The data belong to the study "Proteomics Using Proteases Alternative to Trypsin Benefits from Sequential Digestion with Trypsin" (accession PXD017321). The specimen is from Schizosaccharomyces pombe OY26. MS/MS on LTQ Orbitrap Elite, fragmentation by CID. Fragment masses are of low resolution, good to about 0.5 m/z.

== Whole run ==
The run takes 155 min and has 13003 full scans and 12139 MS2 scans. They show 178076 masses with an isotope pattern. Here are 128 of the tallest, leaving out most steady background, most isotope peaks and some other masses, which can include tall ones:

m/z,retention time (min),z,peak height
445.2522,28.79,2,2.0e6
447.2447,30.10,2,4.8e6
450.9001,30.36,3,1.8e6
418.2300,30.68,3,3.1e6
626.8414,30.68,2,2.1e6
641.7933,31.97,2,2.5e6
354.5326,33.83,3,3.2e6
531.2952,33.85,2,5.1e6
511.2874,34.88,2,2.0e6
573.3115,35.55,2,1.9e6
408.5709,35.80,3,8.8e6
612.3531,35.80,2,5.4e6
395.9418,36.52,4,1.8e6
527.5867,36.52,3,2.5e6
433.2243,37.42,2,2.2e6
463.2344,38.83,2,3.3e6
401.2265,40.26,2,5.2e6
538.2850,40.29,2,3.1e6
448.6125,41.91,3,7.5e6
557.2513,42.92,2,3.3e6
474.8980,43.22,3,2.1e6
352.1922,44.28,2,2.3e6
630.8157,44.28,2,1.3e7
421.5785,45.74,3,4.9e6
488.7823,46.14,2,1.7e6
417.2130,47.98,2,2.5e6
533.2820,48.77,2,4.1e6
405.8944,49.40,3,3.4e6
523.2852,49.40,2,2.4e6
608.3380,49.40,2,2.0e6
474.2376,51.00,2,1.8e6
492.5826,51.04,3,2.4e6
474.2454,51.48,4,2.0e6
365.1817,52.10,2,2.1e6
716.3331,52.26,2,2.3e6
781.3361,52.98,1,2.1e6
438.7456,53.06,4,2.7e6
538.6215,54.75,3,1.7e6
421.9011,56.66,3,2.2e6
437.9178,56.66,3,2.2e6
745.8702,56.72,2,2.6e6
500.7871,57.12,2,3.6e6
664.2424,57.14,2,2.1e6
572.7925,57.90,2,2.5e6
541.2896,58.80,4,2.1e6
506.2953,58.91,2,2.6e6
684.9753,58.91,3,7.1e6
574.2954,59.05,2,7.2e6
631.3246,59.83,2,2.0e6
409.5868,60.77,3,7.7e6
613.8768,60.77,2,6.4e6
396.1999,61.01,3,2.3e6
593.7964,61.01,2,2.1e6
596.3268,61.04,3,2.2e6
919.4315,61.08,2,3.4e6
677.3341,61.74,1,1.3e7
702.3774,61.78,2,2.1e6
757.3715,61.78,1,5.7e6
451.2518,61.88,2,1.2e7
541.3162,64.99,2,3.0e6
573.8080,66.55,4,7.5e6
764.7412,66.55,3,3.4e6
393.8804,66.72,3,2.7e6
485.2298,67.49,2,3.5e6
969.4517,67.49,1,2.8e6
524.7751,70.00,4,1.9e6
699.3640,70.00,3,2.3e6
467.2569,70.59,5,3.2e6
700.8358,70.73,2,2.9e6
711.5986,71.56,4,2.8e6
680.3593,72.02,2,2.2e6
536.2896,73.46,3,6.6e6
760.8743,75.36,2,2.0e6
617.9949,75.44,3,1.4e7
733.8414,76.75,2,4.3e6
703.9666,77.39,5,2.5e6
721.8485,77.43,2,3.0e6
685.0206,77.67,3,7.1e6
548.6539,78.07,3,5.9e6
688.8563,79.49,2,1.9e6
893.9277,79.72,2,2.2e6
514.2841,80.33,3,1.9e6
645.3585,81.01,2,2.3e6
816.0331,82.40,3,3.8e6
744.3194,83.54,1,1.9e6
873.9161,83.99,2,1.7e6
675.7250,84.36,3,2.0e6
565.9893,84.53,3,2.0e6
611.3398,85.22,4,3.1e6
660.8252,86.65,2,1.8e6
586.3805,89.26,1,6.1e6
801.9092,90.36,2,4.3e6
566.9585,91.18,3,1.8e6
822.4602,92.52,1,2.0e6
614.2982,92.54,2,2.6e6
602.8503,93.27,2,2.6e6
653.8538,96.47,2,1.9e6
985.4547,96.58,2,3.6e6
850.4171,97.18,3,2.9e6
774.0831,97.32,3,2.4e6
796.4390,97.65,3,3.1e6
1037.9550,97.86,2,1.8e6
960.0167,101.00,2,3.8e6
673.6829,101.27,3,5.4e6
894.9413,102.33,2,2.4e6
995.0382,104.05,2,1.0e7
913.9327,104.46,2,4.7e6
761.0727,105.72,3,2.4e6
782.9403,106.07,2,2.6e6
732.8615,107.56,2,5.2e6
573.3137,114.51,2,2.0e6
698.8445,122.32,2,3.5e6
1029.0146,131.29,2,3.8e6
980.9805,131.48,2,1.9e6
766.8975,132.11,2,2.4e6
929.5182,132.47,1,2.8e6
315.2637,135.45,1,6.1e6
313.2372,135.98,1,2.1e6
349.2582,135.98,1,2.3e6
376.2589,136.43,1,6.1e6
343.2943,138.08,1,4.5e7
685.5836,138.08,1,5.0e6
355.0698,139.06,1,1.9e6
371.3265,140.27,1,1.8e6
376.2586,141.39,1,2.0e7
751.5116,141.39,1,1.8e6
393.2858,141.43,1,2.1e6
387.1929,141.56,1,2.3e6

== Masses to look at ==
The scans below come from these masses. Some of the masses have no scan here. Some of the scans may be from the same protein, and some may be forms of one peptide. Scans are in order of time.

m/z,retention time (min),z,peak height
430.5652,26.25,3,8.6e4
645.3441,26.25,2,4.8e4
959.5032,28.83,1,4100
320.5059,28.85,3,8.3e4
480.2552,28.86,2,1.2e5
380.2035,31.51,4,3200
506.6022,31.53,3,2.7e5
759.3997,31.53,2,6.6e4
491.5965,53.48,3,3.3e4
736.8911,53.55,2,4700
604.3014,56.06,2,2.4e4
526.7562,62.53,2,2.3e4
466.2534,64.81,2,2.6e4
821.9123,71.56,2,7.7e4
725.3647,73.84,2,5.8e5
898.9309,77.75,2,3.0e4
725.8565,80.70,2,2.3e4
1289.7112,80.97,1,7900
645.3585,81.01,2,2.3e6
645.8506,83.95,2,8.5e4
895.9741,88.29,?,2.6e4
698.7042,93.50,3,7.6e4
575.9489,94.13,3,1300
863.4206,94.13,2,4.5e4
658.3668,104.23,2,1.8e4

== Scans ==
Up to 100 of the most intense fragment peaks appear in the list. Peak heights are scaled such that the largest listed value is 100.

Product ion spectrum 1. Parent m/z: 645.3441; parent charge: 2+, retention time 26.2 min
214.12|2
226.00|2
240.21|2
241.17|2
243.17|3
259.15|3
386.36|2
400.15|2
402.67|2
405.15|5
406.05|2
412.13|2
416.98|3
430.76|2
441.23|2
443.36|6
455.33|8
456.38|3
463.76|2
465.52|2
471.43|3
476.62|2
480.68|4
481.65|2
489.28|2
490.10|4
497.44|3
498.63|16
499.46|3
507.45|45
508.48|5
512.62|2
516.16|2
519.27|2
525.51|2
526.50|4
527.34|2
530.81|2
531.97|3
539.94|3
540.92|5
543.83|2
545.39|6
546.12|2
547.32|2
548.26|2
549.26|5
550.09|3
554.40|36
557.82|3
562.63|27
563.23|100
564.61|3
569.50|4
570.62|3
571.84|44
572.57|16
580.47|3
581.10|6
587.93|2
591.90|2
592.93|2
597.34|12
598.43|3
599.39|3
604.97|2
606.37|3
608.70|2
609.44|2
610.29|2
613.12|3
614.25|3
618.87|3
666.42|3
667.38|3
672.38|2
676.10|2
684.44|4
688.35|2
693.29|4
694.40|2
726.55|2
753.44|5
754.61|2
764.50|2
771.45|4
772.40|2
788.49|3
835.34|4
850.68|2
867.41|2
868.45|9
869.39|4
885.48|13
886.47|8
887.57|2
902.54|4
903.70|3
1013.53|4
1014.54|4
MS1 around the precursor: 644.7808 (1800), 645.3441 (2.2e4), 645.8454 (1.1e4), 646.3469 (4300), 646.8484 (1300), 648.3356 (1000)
Peak annotations: 259.15: y2-H2O | 405.15: y3 | 406.05: y3+i | 455.33: b4 | 456.38: b4+i | 507.45: b10²⁺ | 571.84: b11²⁺ | 597.34: b6 | 598.43: b6+i | 606.37: y5 | 666.42: b7-H2O | 684.44: b7 | 693.29: y6 | 694.40: y6+i | 753.44: b8-H2O | 754.61: b8-H2O+i | 771.45: b8 | 772.40: b8+i | 835.34: y8 | 867.41: b9-H2O | 868.45: b9-NH3 | 869.39: b9-NH3+i | 885.48: b9 | 886.47: b9+i | 1013.53: b10
Best hit: GRLKAASSNKEE
Estimated confidence: confident, 99%
Lower-ranked matches: -
Source protein: Dihydrofolate reductase (dfr1, P36591)

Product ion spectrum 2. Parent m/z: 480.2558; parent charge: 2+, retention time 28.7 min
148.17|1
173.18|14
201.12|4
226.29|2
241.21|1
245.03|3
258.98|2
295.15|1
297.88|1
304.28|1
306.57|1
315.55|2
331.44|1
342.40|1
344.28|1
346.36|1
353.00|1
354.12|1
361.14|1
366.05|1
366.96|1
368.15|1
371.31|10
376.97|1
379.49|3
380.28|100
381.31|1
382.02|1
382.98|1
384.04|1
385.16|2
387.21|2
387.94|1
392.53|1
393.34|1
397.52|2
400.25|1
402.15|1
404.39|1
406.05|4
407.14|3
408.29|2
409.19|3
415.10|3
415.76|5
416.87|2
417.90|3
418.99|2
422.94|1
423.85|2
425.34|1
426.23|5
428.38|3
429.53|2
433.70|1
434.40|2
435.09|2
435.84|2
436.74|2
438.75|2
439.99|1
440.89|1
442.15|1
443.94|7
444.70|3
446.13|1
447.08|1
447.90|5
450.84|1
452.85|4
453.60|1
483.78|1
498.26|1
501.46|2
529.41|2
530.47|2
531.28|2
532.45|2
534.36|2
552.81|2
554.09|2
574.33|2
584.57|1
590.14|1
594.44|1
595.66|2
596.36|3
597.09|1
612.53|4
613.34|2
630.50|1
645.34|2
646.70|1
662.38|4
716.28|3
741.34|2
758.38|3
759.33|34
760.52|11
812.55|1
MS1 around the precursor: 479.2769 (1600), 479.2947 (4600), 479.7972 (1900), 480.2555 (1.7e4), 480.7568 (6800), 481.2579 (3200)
Peak annotations: 173.18: a2 | 201.12: b2 | 371.31: y6-H2O²⁺ | 380.28: y6²⁺ | 406.05: y3 | 409.19: b4-NH3 | 426.23: b4 | 436.74: y7²⁺ | 662.38: y5 | 759.33: y6 | 760.52: y6+i
Best hit: SLPKKEEE
Estimated confidence: confident, 99%
Lower-ranked matches: -
Source protein: Uncharacterized WD repeat-containing protein C1773.01 (SPBC1773.01, O94560)

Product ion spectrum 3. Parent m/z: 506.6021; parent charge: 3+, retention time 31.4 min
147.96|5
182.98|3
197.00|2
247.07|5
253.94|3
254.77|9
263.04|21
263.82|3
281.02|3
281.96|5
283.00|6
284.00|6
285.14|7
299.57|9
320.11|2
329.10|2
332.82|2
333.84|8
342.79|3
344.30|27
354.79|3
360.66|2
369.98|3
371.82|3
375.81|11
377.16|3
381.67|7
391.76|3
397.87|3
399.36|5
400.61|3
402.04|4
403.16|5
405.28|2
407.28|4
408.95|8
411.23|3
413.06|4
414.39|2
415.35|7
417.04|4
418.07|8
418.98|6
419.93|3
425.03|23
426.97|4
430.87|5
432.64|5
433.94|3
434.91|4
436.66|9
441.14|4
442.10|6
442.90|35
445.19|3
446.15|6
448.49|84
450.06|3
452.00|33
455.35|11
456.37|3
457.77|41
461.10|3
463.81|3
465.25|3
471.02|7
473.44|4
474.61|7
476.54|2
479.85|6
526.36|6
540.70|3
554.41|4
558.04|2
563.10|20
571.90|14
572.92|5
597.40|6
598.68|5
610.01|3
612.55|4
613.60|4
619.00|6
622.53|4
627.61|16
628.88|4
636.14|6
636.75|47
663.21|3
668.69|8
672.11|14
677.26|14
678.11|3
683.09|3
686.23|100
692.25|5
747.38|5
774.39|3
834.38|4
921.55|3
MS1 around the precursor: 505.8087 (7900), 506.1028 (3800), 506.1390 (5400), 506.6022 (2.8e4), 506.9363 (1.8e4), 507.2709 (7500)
Against scan 1, this peptide measures about 228.11 Da heavier. Shared peaks include scan 1's b4, b6 and b11²⁺. Shifted by that mass: scan 1's y5 to 834.38 (y7 here).
Peak annotations: 147.96: y1 | 247.07: y2 | 299.57: b6²⁺ | 442.90: b9²⁺ | 455.35: b4 | 456.37: b4+i | 457.77: b13³⁺ | 526.36: b5 | 563.10: b11-H2O²⁺ | 571.90: b11²⁺ | 597.40: b6 | 627.61: b12-H2O²⁺ | 636.75: b12²⁺ | 677.26: b13-H2O²⁺ or b13-NH3²⁺ | 686.23: b13²⁺ | 747.38: y6 | 834.38: y7
Best hit: GRLKAASSNKEEVE
Estimated confidence: confident, 99%
Lower-ranked matches: -
Source protein: Dihydrofolate reductase (dfr1, P36591)

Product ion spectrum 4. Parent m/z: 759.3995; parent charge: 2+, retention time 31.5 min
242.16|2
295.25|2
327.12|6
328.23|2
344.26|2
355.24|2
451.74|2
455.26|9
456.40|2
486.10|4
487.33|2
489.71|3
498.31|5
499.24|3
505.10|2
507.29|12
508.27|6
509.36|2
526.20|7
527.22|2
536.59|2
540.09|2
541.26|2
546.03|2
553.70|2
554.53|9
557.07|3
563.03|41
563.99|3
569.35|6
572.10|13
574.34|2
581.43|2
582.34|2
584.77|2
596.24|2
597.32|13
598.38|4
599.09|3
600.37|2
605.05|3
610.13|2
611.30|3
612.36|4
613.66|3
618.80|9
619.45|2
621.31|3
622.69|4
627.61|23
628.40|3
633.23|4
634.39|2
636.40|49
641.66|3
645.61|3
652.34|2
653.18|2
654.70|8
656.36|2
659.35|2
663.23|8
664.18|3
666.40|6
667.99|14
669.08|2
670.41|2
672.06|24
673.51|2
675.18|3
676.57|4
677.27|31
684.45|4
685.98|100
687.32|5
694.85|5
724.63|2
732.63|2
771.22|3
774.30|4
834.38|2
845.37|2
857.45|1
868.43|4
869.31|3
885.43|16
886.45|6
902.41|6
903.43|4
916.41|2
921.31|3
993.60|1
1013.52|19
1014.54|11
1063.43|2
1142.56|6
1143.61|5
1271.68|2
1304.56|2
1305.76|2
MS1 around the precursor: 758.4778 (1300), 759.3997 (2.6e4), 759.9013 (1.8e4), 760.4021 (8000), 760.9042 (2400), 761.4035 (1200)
The same neutral mass as scan 3, at another charge and at about the same time. Shared peaks include that scan's b4, b5, b6, b11²⁺, b12²⁺ and b13²⁺.
Peak annotations: 327.12: b3 | 455.26: b4 | 456.40: b4+i | 498.31: a5 | 507.29: b10²⁺ | 526.20: b5 | 527.22: b5+i | 569.35: a6 | 572.10: b11²⁺ | 597.32: b6 | 598.38: b6+i | 633.23: y5 | 634.39: y5+i | 636.40: b12²⁺ | 666.40: b7-H2O | 684.45: b7 | 685.98: b13²⁺ | 868.43: b9-NH3 | 869.31: b9-NH3+i | 885.43: b9 | 886.45: b9+i | 921.31: y8 | 1013.52: b10 | 1014.54: b10+i | 1063.43: y10 | 1142.56: b11 | 1143.61: b11+i | 1271.68: b12
Best hit: GRLKAASSNKEEVE
Estimated confidence: confident, 99%
Lower-ranked matches: -
Source protein: Dihydrofolate reductase (dfr1, P36591)

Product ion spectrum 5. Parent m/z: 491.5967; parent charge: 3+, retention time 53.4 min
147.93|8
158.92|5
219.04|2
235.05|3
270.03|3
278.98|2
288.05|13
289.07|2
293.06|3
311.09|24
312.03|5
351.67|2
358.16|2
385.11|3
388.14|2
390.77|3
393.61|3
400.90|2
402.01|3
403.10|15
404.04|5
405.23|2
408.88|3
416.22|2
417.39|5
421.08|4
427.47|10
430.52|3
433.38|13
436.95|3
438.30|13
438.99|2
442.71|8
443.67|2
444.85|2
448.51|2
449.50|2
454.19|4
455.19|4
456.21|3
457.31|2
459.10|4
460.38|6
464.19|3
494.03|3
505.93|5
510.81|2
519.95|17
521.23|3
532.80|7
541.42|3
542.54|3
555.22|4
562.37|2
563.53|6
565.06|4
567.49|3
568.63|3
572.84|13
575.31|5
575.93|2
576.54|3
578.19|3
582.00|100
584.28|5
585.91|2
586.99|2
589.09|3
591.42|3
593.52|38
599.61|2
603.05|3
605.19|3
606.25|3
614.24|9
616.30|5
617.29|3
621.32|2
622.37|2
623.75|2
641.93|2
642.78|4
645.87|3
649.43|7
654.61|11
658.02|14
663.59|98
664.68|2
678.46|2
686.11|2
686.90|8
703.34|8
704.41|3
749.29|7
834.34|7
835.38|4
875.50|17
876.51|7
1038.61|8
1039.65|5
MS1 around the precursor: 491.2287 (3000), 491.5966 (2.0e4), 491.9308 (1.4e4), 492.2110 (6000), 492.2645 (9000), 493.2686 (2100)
Peak annotations: 147.93: y1 | 288.05: b3 | 311.09: y2 | 385.11: b4 | 572.84: b11-H2O²⁺ | 582.00: b11²⁺ | 593.52: y10²⁺ | 658.02: y11²⁺ | 663.59: b12²⁺
Best hit: TGEPRTPKPVVYE
Estimated confidence: probable, 95%
Lower-ranked matches: -
Source protein: Probable 3-mercaptopyruvate sulfurtransferase (tum1, Q9USJ1)

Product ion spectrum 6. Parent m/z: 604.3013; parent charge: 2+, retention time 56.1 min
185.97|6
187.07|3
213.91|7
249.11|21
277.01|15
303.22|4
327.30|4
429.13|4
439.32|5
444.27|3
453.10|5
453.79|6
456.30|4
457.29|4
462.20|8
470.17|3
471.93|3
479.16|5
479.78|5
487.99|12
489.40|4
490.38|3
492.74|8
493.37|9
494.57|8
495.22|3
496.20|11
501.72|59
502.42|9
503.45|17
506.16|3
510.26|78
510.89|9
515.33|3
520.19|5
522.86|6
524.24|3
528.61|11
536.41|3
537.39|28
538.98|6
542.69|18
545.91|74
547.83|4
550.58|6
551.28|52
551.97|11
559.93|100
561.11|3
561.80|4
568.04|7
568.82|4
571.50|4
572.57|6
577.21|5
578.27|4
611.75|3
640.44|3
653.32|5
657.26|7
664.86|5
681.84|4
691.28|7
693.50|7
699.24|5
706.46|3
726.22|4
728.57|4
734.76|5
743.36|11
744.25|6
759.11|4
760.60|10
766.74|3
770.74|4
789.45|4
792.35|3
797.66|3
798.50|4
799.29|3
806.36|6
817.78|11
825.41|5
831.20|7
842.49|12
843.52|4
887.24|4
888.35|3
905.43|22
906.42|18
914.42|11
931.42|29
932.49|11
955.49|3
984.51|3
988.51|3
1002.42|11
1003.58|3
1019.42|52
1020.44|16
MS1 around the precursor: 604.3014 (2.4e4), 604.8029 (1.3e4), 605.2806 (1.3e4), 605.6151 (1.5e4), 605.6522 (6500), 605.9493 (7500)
Peak annotations: 249.11: a2 | 277.01: b2 | 303.22: y3 | 444.27: b4-H2O | 462.20: b4 | 510.26: b9²⁺ | 559.93: b10²⁺ | 691.28: b6 | 806.36: b7 | 905.43: b8 | 914.42: y9-NH3 | 931.42: y9 | 932.49: y9+i | 1002.42: b9-NH3 | 1003.58: b9-NH3+i | 1019.42: b9 | 1020.44: b9+i
Best hit: LYGKNDDVNVA
Estimated confidence: confident, 99%
Lower-ranked matches: -
Source protein: Dihydrofolate reductase (dfr1, P36591)

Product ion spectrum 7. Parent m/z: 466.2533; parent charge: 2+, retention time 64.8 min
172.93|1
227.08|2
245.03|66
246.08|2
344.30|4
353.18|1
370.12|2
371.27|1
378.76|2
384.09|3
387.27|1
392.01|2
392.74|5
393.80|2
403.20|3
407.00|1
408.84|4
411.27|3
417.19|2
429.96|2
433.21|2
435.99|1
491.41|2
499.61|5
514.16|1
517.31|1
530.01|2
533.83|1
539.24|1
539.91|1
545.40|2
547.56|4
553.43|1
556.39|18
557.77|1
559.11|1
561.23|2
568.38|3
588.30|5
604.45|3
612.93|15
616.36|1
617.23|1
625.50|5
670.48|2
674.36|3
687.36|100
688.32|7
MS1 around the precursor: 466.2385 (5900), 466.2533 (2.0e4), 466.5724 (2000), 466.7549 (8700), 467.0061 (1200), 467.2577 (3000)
Peak annotations: 245.03: y2 | 417.19: b3 | 588.30: b5 | 670.48: b6-NH3 | 687.36: b6 | 688.32: b6+i
Best hit: RFLGNVPE
Estimated confidence: confident, 99%
Lower-ranked matches: -
Source protein: Probable 3-mercaptopyruvate sulfurtransferase (tum1, Q9USJ1)

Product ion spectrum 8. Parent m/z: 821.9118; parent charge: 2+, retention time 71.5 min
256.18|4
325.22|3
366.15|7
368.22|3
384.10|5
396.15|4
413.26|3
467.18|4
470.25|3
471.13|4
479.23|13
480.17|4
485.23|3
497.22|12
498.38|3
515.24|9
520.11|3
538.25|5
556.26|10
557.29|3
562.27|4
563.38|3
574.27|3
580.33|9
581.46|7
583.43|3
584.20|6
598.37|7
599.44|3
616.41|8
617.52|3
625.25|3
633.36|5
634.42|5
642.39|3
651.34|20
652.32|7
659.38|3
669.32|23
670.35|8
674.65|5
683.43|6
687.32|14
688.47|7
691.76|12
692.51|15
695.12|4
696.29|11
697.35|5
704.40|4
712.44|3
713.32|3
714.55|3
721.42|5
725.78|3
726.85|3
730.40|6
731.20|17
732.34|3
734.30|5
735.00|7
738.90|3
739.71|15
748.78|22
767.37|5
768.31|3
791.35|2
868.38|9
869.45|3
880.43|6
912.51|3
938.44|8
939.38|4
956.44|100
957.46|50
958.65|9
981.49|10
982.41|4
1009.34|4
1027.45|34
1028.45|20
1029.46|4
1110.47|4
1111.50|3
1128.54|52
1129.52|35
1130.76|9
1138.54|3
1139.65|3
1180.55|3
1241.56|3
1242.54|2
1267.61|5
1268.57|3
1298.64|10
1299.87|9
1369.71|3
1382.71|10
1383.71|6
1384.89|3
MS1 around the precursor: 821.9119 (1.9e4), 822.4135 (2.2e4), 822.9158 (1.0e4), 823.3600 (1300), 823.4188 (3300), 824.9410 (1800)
Peak annotations: 256.18: b3-H2O | 384.10: b5-H2O | 479.23: y8²⁺ | 497.22: b6-H2O | 498.38: b6-H2O+i | 515.24: b6 | 598.37: b7-H2O | 599.44: b7-H2O+i | 616.41: b7 | 617.52: b7+i | 659.38: a8 | 669.32: b8-H2O | 670.35: b8-H2O+i | 687.32: b8 | 688.47: b8+i | 691.76: b14²⁺ | 731.20: y6 | 732.34: y6+i | 912.51: b10 | 938.44: y8-H2O | 956.44: y8 | 957.46: y8+i | 1027.45: y9 | 1028.45: y9+i | 1110.47: y10-H2O | 1128.54: y10 | 1129.52: y10+i | 1138.54: b12 | 1241.56: y11 | 1242.54: y11+i | 1267.61: b13 | 1268.57: b13+i | 1298.64: y12 | 1369.71: y13 | 1382.71: b14 | 1383.71: b14+i
Best hit: TTAAGITAPKPEEDLE
Estimated confidence: confident, 99%
Lower-ranked matches: -
Source protein: Probable 3-mercaptopyruvate sulfurtransferase (tum1, Q9USJ1)

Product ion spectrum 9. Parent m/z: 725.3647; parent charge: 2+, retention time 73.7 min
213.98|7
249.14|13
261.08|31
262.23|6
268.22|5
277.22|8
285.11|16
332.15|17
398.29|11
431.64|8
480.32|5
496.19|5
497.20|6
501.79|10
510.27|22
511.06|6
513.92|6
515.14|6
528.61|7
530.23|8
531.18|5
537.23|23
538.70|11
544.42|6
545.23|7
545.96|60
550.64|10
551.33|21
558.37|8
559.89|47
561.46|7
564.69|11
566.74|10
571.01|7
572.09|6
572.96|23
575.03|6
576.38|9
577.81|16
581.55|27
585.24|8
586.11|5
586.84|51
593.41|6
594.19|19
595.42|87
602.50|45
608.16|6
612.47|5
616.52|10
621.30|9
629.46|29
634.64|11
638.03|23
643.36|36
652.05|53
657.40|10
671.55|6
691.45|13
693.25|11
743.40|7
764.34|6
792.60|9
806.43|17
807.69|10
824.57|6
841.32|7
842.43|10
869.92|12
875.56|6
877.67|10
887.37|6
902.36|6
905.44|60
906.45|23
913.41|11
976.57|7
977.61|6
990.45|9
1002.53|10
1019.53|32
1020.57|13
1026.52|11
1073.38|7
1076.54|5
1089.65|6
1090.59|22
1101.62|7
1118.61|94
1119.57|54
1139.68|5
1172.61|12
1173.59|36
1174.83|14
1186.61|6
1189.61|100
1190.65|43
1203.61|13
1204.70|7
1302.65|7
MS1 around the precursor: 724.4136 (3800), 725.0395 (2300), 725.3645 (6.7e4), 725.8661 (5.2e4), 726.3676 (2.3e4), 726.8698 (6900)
Compared with scan 6, the neutral mass is about 242.13 Da heavier. The peaks in common include scan 6's b2, b6, b7, b8, b9, b9²⁺ and b10²⁺. Moved by the same mass: scan 6's y3 to 545.23 (y5 here), y9 to 1173.59 (y11 here).
Peak annotations: 249.14: a2 | 261.08: y2 | 277.22: b2 | 332.15: y3 | 510.27: b9²⁺ | 545.23: y5 | 558.37: b5-H2O | 559.89: b10²⁺ | 576.38: b5 | 595.42: b11²⁺ | 652.05: b12²⁺ | 691.45: b6 | 806.43: b7 | 887.37: b8-H2O | 905.44: b8 | 906.45: b8+i | 1002.53: b9-NH3 | 1019.53: b9 | 1020.57: b9+i | 1090.59: a10 | 1101.62: b10-NH3 | 1118.61: b10 | 1119.57: b10+i | 1172.61: b11-NH3 | 1173.59: y11 | 1189.61: b11 | 1190.65: b11+i | 1302.65: b12
Best hit: LYGKNDDVNVALE
Estimated confidence: confident, 99%
Lower-ranked matches: -
Source protein: Dihydrofolate reductase (dfr1, P36591)

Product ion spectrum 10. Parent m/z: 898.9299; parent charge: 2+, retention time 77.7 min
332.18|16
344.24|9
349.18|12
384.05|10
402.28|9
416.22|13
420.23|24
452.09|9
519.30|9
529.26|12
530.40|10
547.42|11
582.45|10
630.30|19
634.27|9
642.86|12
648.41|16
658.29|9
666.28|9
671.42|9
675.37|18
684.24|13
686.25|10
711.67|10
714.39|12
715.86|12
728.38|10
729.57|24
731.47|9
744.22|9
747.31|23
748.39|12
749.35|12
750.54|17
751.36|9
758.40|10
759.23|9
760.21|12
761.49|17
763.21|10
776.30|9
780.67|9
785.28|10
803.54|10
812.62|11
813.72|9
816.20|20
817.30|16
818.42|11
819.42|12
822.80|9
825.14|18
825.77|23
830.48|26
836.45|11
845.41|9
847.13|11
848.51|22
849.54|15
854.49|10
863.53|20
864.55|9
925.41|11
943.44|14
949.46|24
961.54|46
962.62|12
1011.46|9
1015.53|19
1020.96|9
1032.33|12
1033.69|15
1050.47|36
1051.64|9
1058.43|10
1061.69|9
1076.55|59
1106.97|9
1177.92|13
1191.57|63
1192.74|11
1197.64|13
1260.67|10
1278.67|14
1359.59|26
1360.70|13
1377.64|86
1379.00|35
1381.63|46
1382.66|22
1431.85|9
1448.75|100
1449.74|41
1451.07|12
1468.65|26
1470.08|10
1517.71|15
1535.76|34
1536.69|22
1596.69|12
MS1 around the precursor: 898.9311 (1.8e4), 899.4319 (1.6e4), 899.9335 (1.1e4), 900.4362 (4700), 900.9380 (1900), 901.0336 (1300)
Peak annotations: 349.18: y3 | 416.22: b4 | 420.23: y4 | 519.30: y5 | 747.31: b7 | 748.39: b7+i | 830.48: b8-H2O | 836.45: y8 | 848.51: b8 | 943.44: b9-H2O | 949.46: y9 | 961.54: b9 | 962.62: b9+i | 1050.47: y10 | 1051.64: y10+i | 1076.55: b10 | 1191.57: b11 | 1192.74: b11+i | 1197.64: y11 | 1260.67: b12-H2O | 1278.67: b12 | 1377.64: b13 | 1381.63: y13 | 1382.66: y13+i | 1448.75: b14 | 1449.74: b14+i | 1468.65: y14 | 1517.71: b15-H2O | 1535.76: b15 | 1536.69: b15+i | 1596.69: y15
Best hit: VTKSPSFTLDDSVASNE
Estimated confidence: confident, 99%
Lower-ranked matches: -
Source protein: Uncharacterized WD repeat-containing protein C1773.01 (SPBC1773.01, O94560)

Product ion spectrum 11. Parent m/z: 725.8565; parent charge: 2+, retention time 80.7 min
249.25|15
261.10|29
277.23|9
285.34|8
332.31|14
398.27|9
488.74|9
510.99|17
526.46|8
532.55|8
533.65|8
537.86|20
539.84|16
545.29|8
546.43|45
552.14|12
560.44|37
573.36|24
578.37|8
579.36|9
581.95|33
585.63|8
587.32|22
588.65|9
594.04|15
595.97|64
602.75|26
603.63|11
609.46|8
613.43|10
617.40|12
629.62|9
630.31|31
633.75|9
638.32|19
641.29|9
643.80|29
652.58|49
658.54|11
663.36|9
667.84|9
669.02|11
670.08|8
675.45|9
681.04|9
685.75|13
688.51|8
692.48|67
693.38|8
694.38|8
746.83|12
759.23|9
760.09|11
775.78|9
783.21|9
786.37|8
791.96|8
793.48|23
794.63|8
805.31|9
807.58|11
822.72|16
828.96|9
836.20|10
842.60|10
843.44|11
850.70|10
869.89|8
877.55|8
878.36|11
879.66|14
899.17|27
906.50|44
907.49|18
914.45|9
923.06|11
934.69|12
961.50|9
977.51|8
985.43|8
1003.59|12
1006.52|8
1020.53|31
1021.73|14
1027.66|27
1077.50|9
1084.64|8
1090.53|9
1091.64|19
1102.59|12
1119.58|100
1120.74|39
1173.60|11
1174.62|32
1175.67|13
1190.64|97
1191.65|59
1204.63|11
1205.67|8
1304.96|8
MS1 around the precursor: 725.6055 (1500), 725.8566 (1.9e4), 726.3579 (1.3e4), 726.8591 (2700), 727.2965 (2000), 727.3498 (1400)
Against scan 9, the neutral mass is about 0.98 Da heavier. Shared peaks include that scan's b2, y2, y3 and y5.
Peak annotations: 249.25: a2 | 261.10: y2 | 277.23: b2 | 332.31: y3 | 545.29: y5 | 560.44: b10²⁺ or b5-NH3 | 595.97: b11²⁺ | 652.58: b12²⁺ | 692.48: b6 | 693.38: b6+i | 906.50: b8 | 907.49: b8+i | 1020.53: b9 | 1102.59: b10-NH3 | 1119.58: b10 | 1120.74: b10+i | 1173.60: b11-NH3 | 1174.62: y11 | 1175.67: y11+i | 1190.64: b11 | 1191.65: b11+i
Best hit: LYGKN[Deamidated]DDVNVALE
Estimated confidence: probable, 90%
Lower-ranked matches: -
Source protein: Dihydrofolate reductase (dfr1, P36591)

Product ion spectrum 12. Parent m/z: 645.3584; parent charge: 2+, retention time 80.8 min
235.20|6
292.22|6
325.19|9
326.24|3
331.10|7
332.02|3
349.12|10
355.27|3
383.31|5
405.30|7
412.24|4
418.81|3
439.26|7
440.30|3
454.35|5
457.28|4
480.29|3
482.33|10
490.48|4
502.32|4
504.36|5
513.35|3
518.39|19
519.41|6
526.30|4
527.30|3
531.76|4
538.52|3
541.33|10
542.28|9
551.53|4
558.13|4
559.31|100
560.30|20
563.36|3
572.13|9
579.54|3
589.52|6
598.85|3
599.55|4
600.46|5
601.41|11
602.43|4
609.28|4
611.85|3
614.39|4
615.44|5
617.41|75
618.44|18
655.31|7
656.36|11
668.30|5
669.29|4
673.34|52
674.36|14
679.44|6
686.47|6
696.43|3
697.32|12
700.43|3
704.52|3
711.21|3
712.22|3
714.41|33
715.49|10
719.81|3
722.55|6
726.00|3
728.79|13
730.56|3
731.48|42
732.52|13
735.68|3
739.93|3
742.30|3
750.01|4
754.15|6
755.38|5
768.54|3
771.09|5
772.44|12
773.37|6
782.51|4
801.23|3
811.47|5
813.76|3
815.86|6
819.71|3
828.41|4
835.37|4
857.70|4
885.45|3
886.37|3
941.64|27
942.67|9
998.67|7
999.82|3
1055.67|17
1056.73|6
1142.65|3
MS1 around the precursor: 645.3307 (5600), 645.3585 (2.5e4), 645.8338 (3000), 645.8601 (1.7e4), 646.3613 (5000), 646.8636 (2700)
Peak annotations: 235.20: y2 | 292.22: b2 | 349.12: y3 | 405.30: b3 | 518.39: b4 | 519.41: b4+i | 541.33: y5-H2O | 559.31: y5 | 560.30: y5+i | 572.13: b10²⁺ | 600.46: b5-NH3 | 617.41: b5 | 618.44: b5+i | 655.31: y6-H2O | 656.36: y6-NH3 | 673.34: y6 | 674.36: y6+i | 714.41: b6-NH3 | 715.49: b6-NH3+i | 731.48: b6 | 732.52: b6+i | 772.44: y7 | 773.37: y7+i | 811.47: b7-NH3 | 885.45: y8 | 941.64: b8 | 942.67: b8+i | 998.67: y9 | 999.82: y9+i | 1055.67: b9 | 1056.73: b9+i | 1142.65: b10
Best hit: YKIIVNPINSE
Estimated confidence: confident, 99%
Lower-ranked matches: -
Source protein: Large ribosomal subunit protein uL23A (rpl2501, Q10330) (or a close relative)

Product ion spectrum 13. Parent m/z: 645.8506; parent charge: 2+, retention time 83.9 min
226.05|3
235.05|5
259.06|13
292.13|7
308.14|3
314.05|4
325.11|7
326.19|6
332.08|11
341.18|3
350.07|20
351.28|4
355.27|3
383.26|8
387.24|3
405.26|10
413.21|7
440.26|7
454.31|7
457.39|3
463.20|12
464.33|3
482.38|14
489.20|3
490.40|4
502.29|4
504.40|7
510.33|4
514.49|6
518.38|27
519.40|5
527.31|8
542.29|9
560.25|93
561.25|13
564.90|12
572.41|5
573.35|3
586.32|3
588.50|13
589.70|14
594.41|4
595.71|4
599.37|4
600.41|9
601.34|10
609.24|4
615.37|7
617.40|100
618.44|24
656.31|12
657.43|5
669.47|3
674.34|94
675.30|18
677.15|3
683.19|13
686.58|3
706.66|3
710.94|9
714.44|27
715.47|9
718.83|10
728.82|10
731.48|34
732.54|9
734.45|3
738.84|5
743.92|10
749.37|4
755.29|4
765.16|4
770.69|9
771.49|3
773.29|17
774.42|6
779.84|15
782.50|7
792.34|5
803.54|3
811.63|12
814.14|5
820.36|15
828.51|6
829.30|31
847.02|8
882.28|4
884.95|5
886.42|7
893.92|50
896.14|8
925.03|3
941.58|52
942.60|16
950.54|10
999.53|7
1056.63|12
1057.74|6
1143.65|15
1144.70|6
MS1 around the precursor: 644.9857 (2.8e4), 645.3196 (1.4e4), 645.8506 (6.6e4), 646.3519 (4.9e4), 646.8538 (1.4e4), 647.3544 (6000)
Relative to scan 12, the neutral mass is about 0.98 Da heavier. Shared peaks include scan 12's b2, b3, b4, b5, b6, b8 and y2.
Peak annotations: 235.05: y2 | 292.13: b2 | 332.08: y3-H2O | 350.07: y3 | 387.24: b3-H2O | 405.26: b3 | 463.20: y4 | 464.33: y4+i | 490.40: a4 | 518.38: b4 | 519.40: b4+i | 542.29: y5-H2O | 560.25: y5 | 561.25: y5+i | 599.37: b5-H2O | 600.41: b5-NH3 | 617.40: b5 | 618.44: b5+i | 656.31: y6-H2O | 657.43: y6-H2O+i | 674.34: y6 | 675.30: y6+i | 714.44: b6-NH3 | 715.47: b6-NH3+i | 731.48: b6 | 732.54: b6+i | 755.29: y7-H2O | 773.29: y7 | 774.42: y7+i | 828.51: b7 | 886.42: y8 | 941.58: b8 | 942.60: b8+i | 999.53: y9 | 1056.63: b9 | 1057.74: b9+i | 1143.65: b10 | 1144.70: b10+i
Best hit: YKIIVNPIN[Deamidated]SE
Estimated confidence: confident, 99%
Lower-ranked matches: -
Source protein: Large ribosomal subunit protein uL23A (rpl2501, Q10330) (or a close relative)

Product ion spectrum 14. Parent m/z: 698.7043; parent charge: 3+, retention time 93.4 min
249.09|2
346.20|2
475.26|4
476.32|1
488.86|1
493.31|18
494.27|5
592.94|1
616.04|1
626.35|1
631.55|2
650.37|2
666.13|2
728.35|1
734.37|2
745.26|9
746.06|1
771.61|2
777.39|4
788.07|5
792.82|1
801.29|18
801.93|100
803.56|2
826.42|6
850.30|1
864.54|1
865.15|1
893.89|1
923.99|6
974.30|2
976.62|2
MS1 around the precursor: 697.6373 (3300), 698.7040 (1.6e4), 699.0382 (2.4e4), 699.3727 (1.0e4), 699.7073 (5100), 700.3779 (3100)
Peak annotations: 475.26: y4-H2O | 476.32: y4-H2O+i | 493.31: y4 | 745.26: b15²⁺ | 801.93: b16²⁺ | 923.99: b18²⁺ | 974.30: b19²⁺ | 976.62: b10
Best hit: SRPGLASGHIPTSINIPFTE
Estimated confidence: probable, 90%
Lower-ranked matches: -
Source protein: Probable 3-mercaptopyruvate sulfurtransferase (tum1, Q9USJ1)

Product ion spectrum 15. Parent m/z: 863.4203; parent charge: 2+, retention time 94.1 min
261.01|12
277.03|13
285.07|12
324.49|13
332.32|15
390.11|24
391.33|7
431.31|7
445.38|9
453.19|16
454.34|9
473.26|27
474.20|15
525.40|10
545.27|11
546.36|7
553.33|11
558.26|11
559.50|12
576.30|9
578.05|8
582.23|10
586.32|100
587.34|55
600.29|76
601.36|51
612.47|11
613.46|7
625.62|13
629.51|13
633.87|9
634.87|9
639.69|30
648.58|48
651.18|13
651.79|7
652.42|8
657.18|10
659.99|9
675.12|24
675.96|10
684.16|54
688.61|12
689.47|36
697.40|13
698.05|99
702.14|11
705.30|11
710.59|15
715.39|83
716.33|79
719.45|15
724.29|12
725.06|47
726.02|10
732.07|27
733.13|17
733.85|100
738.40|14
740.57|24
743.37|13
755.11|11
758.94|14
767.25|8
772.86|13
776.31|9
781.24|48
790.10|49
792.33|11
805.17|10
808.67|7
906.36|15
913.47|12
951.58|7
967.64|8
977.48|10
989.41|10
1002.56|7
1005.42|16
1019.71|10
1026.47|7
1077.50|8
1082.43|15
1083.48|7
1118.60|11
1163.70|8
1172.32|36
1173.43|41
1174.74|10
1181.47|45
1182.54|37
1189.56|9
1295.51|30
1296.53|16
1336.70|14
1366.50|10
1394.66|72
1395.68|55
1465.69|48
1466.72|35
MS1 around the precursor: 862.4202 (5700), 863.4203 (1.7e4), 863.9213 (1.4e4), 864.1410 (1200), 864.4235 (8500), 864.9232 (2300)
Compared with scan 9, the neutral mass is about 276.11 Da heavier. Shared peaks include scan 9's y2, y3, y5 and y11. Shifted by that mass: scan 9's b2 to 553.33 (b4 here), b7 to 1082.43 (b9 here), b8 to 1181.47 (b10 here), b9 to 1295.51 (b11 here), b10 to 1394.66 (b12 here).
Peak annotations: 261.01: y2 | 277.03: b2 | 332.32: y3 | 390.11: b3 | 431.31: y4 | 545.27: y5 | 553.33: b4 | 582.23: a5 | 698.05: b12²⁺ | 738.40: b6 | 790.10: y14²⁺ or b14²⁺ | 1082.43: b9 | 1083.48: b9+i | 1173.43: y11 | 1181.47: b10 | 1182.54: b10+i | 1295.51: b11 | 1296.53: b11+i | 1336.70: y12 | 1394.66: b12 | 1395.68: b12+i | 1465.69: b13 | 1466.72: b13+i
Best hit: FELYGKNDDVNVALE
Estimated confidence: confident, 99%
Lower-ranked matches: -
Source protein: Dihydrofolate reductase (dfr1, P36591)

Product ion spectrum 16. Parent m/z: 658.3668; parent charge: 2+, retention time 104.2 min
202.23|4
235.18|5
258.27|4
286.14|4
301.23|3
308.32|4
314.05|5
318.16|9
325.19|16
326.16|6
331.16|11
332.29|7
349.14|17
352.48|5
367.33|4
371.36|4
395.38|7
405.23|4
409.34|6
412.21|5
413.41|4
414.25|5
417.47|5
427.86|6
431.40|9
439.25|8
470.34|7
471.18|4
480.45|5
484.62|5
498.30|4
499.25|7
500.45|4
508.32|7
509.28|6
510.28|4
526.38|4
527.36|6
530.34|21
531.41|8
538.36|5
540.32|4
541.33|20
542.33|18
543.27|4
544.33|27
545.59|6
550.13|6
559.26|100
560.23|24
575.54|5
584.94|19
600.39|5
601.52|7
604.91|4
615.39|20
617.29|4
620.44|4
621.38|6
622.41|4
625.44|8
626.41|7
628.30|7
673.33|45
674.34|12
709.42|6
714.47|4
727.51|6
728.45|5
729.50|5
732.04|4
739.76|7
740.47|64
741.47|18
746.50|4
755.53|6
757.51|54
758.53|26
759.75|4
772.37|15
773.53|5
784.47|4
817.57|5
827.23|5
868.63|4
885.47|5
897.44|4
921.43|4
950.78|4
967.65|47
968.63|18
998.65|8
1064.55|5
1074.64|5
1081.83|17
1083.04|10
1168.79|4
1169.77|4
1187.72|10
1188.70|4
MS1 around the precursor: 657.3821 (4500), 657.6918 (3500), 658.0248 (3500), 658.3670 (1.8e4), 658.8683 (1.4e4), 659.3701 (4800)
Against scan 12, the neutral mass is about 26.02 Da heavier. Shared peaks include scan 12's y2, y3, y5, y6, y7, y8 and y9. Moved by the same mass: that scan's b2 to 318.16, b3 to 431.40, b4 to 544.33, b6 to 757.51, b8 to 967.65.
Peak annotations: 235.18: y2 | 301.23: b2-NH3 | 318.16: b2 | 331.16: y3-H2O | 349.14: y3 | 414.25: b3-NH3 | 431.40: b3 | 526.38: b4-H2O | 527.36: b4-NH3 | 541.33: b9²⁺ or y5-H2O | 544.33: b4 | 559.26: y5 | 560.23: y5+i | 584.94: b10²⁺ | 615.39: a5 | 625.44: b5-H2O | 673.33: y6 | 674.34: y6+i | 740.47: b6-NH3 | 741.47: b6-NH3+i | 757.51: b6 | 758.53: b6+i | 772.37: y7 | 773.53: y7+i | 885.47: y8 | 967.65: b8 | 968.63: b8+i | 998.65: y9 | 1064.55: b9-NH3 | 1168.79: b10
Best hit: [Delta:H(2)C(2)]-YKIIVNPINSE
Estimated confidence: likely, 80%
Lower-ranked matches: -
Source protein: Large ribosomal subunit protein uL23A (rpl2501, Q10330) (or a close relative), if the peptide is right

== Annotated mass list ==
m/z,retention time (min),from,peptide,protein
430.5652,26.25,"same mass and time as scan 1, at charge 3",GRLKAASSNKEE,dfr1
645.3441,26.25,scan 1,GRLKAASSNKEE,dfr1
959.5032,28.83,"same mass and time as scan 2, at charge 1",SLPKKEEE,SPBC1773.01
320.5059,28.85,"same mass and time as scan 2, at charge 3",SLPKKEEE,SPBC1773.01
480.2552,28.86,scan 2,SLPKKEEE,SPBC1773.01
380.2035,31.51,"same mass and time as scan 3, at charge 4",GRLKAASSNKEEVE,dfr1
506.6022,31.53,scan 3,GRLKAASSNKEEVE,dfr1
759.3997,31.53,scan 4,GRLKAASSNKEEVE,dfr1
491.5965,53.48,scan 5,TGEPRTPKPVVYE,tum1
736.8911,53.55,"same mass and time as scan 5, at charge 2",TGEPRTPKPVVYE,tum1
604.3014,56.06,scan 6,LYGKNDDVNVA,dfr1
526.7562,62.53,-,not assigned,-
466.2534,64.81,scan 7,RFLGNVPE,tum1
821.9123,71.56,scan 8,TTAAGITAPKPEEDLE,tum1
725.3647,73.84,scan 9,LYGKNDDVNVALE,dfr1
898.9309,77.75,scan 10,VTKSPSFTLDDSVASNE,SPBC1773.01
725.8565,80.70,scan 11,LYGKN[Deamidated]DDVNVALE,dfr1
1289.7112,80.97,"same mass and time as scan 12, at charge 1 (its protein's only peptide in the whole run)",YKIIVNPINSE,rpl2501 (or a close relative) (rests on one peptide)
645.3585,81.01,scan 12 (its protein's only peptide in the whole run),YKIIVNPINSE,rpl2501 (or a close relative) (rests on one peptide)
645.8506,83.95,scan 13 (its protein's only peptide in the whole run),YKIIVNPIN[Deamidated]SE,rpl2501 (or a close relative) (rests on one peptide)
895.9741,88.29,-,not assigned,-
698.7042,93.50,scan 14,SRPGLASGHIPTSINIPFTE,tum1
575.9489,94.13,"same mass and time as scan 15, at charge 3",FELYGKNDDVNVALE,dfr1
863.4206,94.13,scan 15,FELYGKNDDVNVALE,dfr1
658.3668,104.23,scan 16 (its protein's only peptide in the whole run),[Delta:H(2)C(2)]-YKIIVNPINSE (uncertain),"rpl2501 (or a close relative), if the peptide is right (rests on one peptide)"

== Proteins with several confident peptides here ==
- Scans 1, 3, 4, 6, 9, 11 and 15: 5 peptides of Dihydrofolate reductase (dfr1, P36591). These scans cover residues 426-439 and 442-456 of its 461 residues.
- Scans 2 and 10: 2 peptides of Uncharacterized WD repeat-containing protein C1773.01 (SPBC1773.01, O94560). These scans cover residues 225-249 of its 612 residues.
- Scans 5, 7, 8 and 14: 4 peptides of Probable 3-mercaptopyruvate sulfurtransferase (tum1, Q9USJ1). These scans cover residues 141-153 and 190-233 of its 298 residues.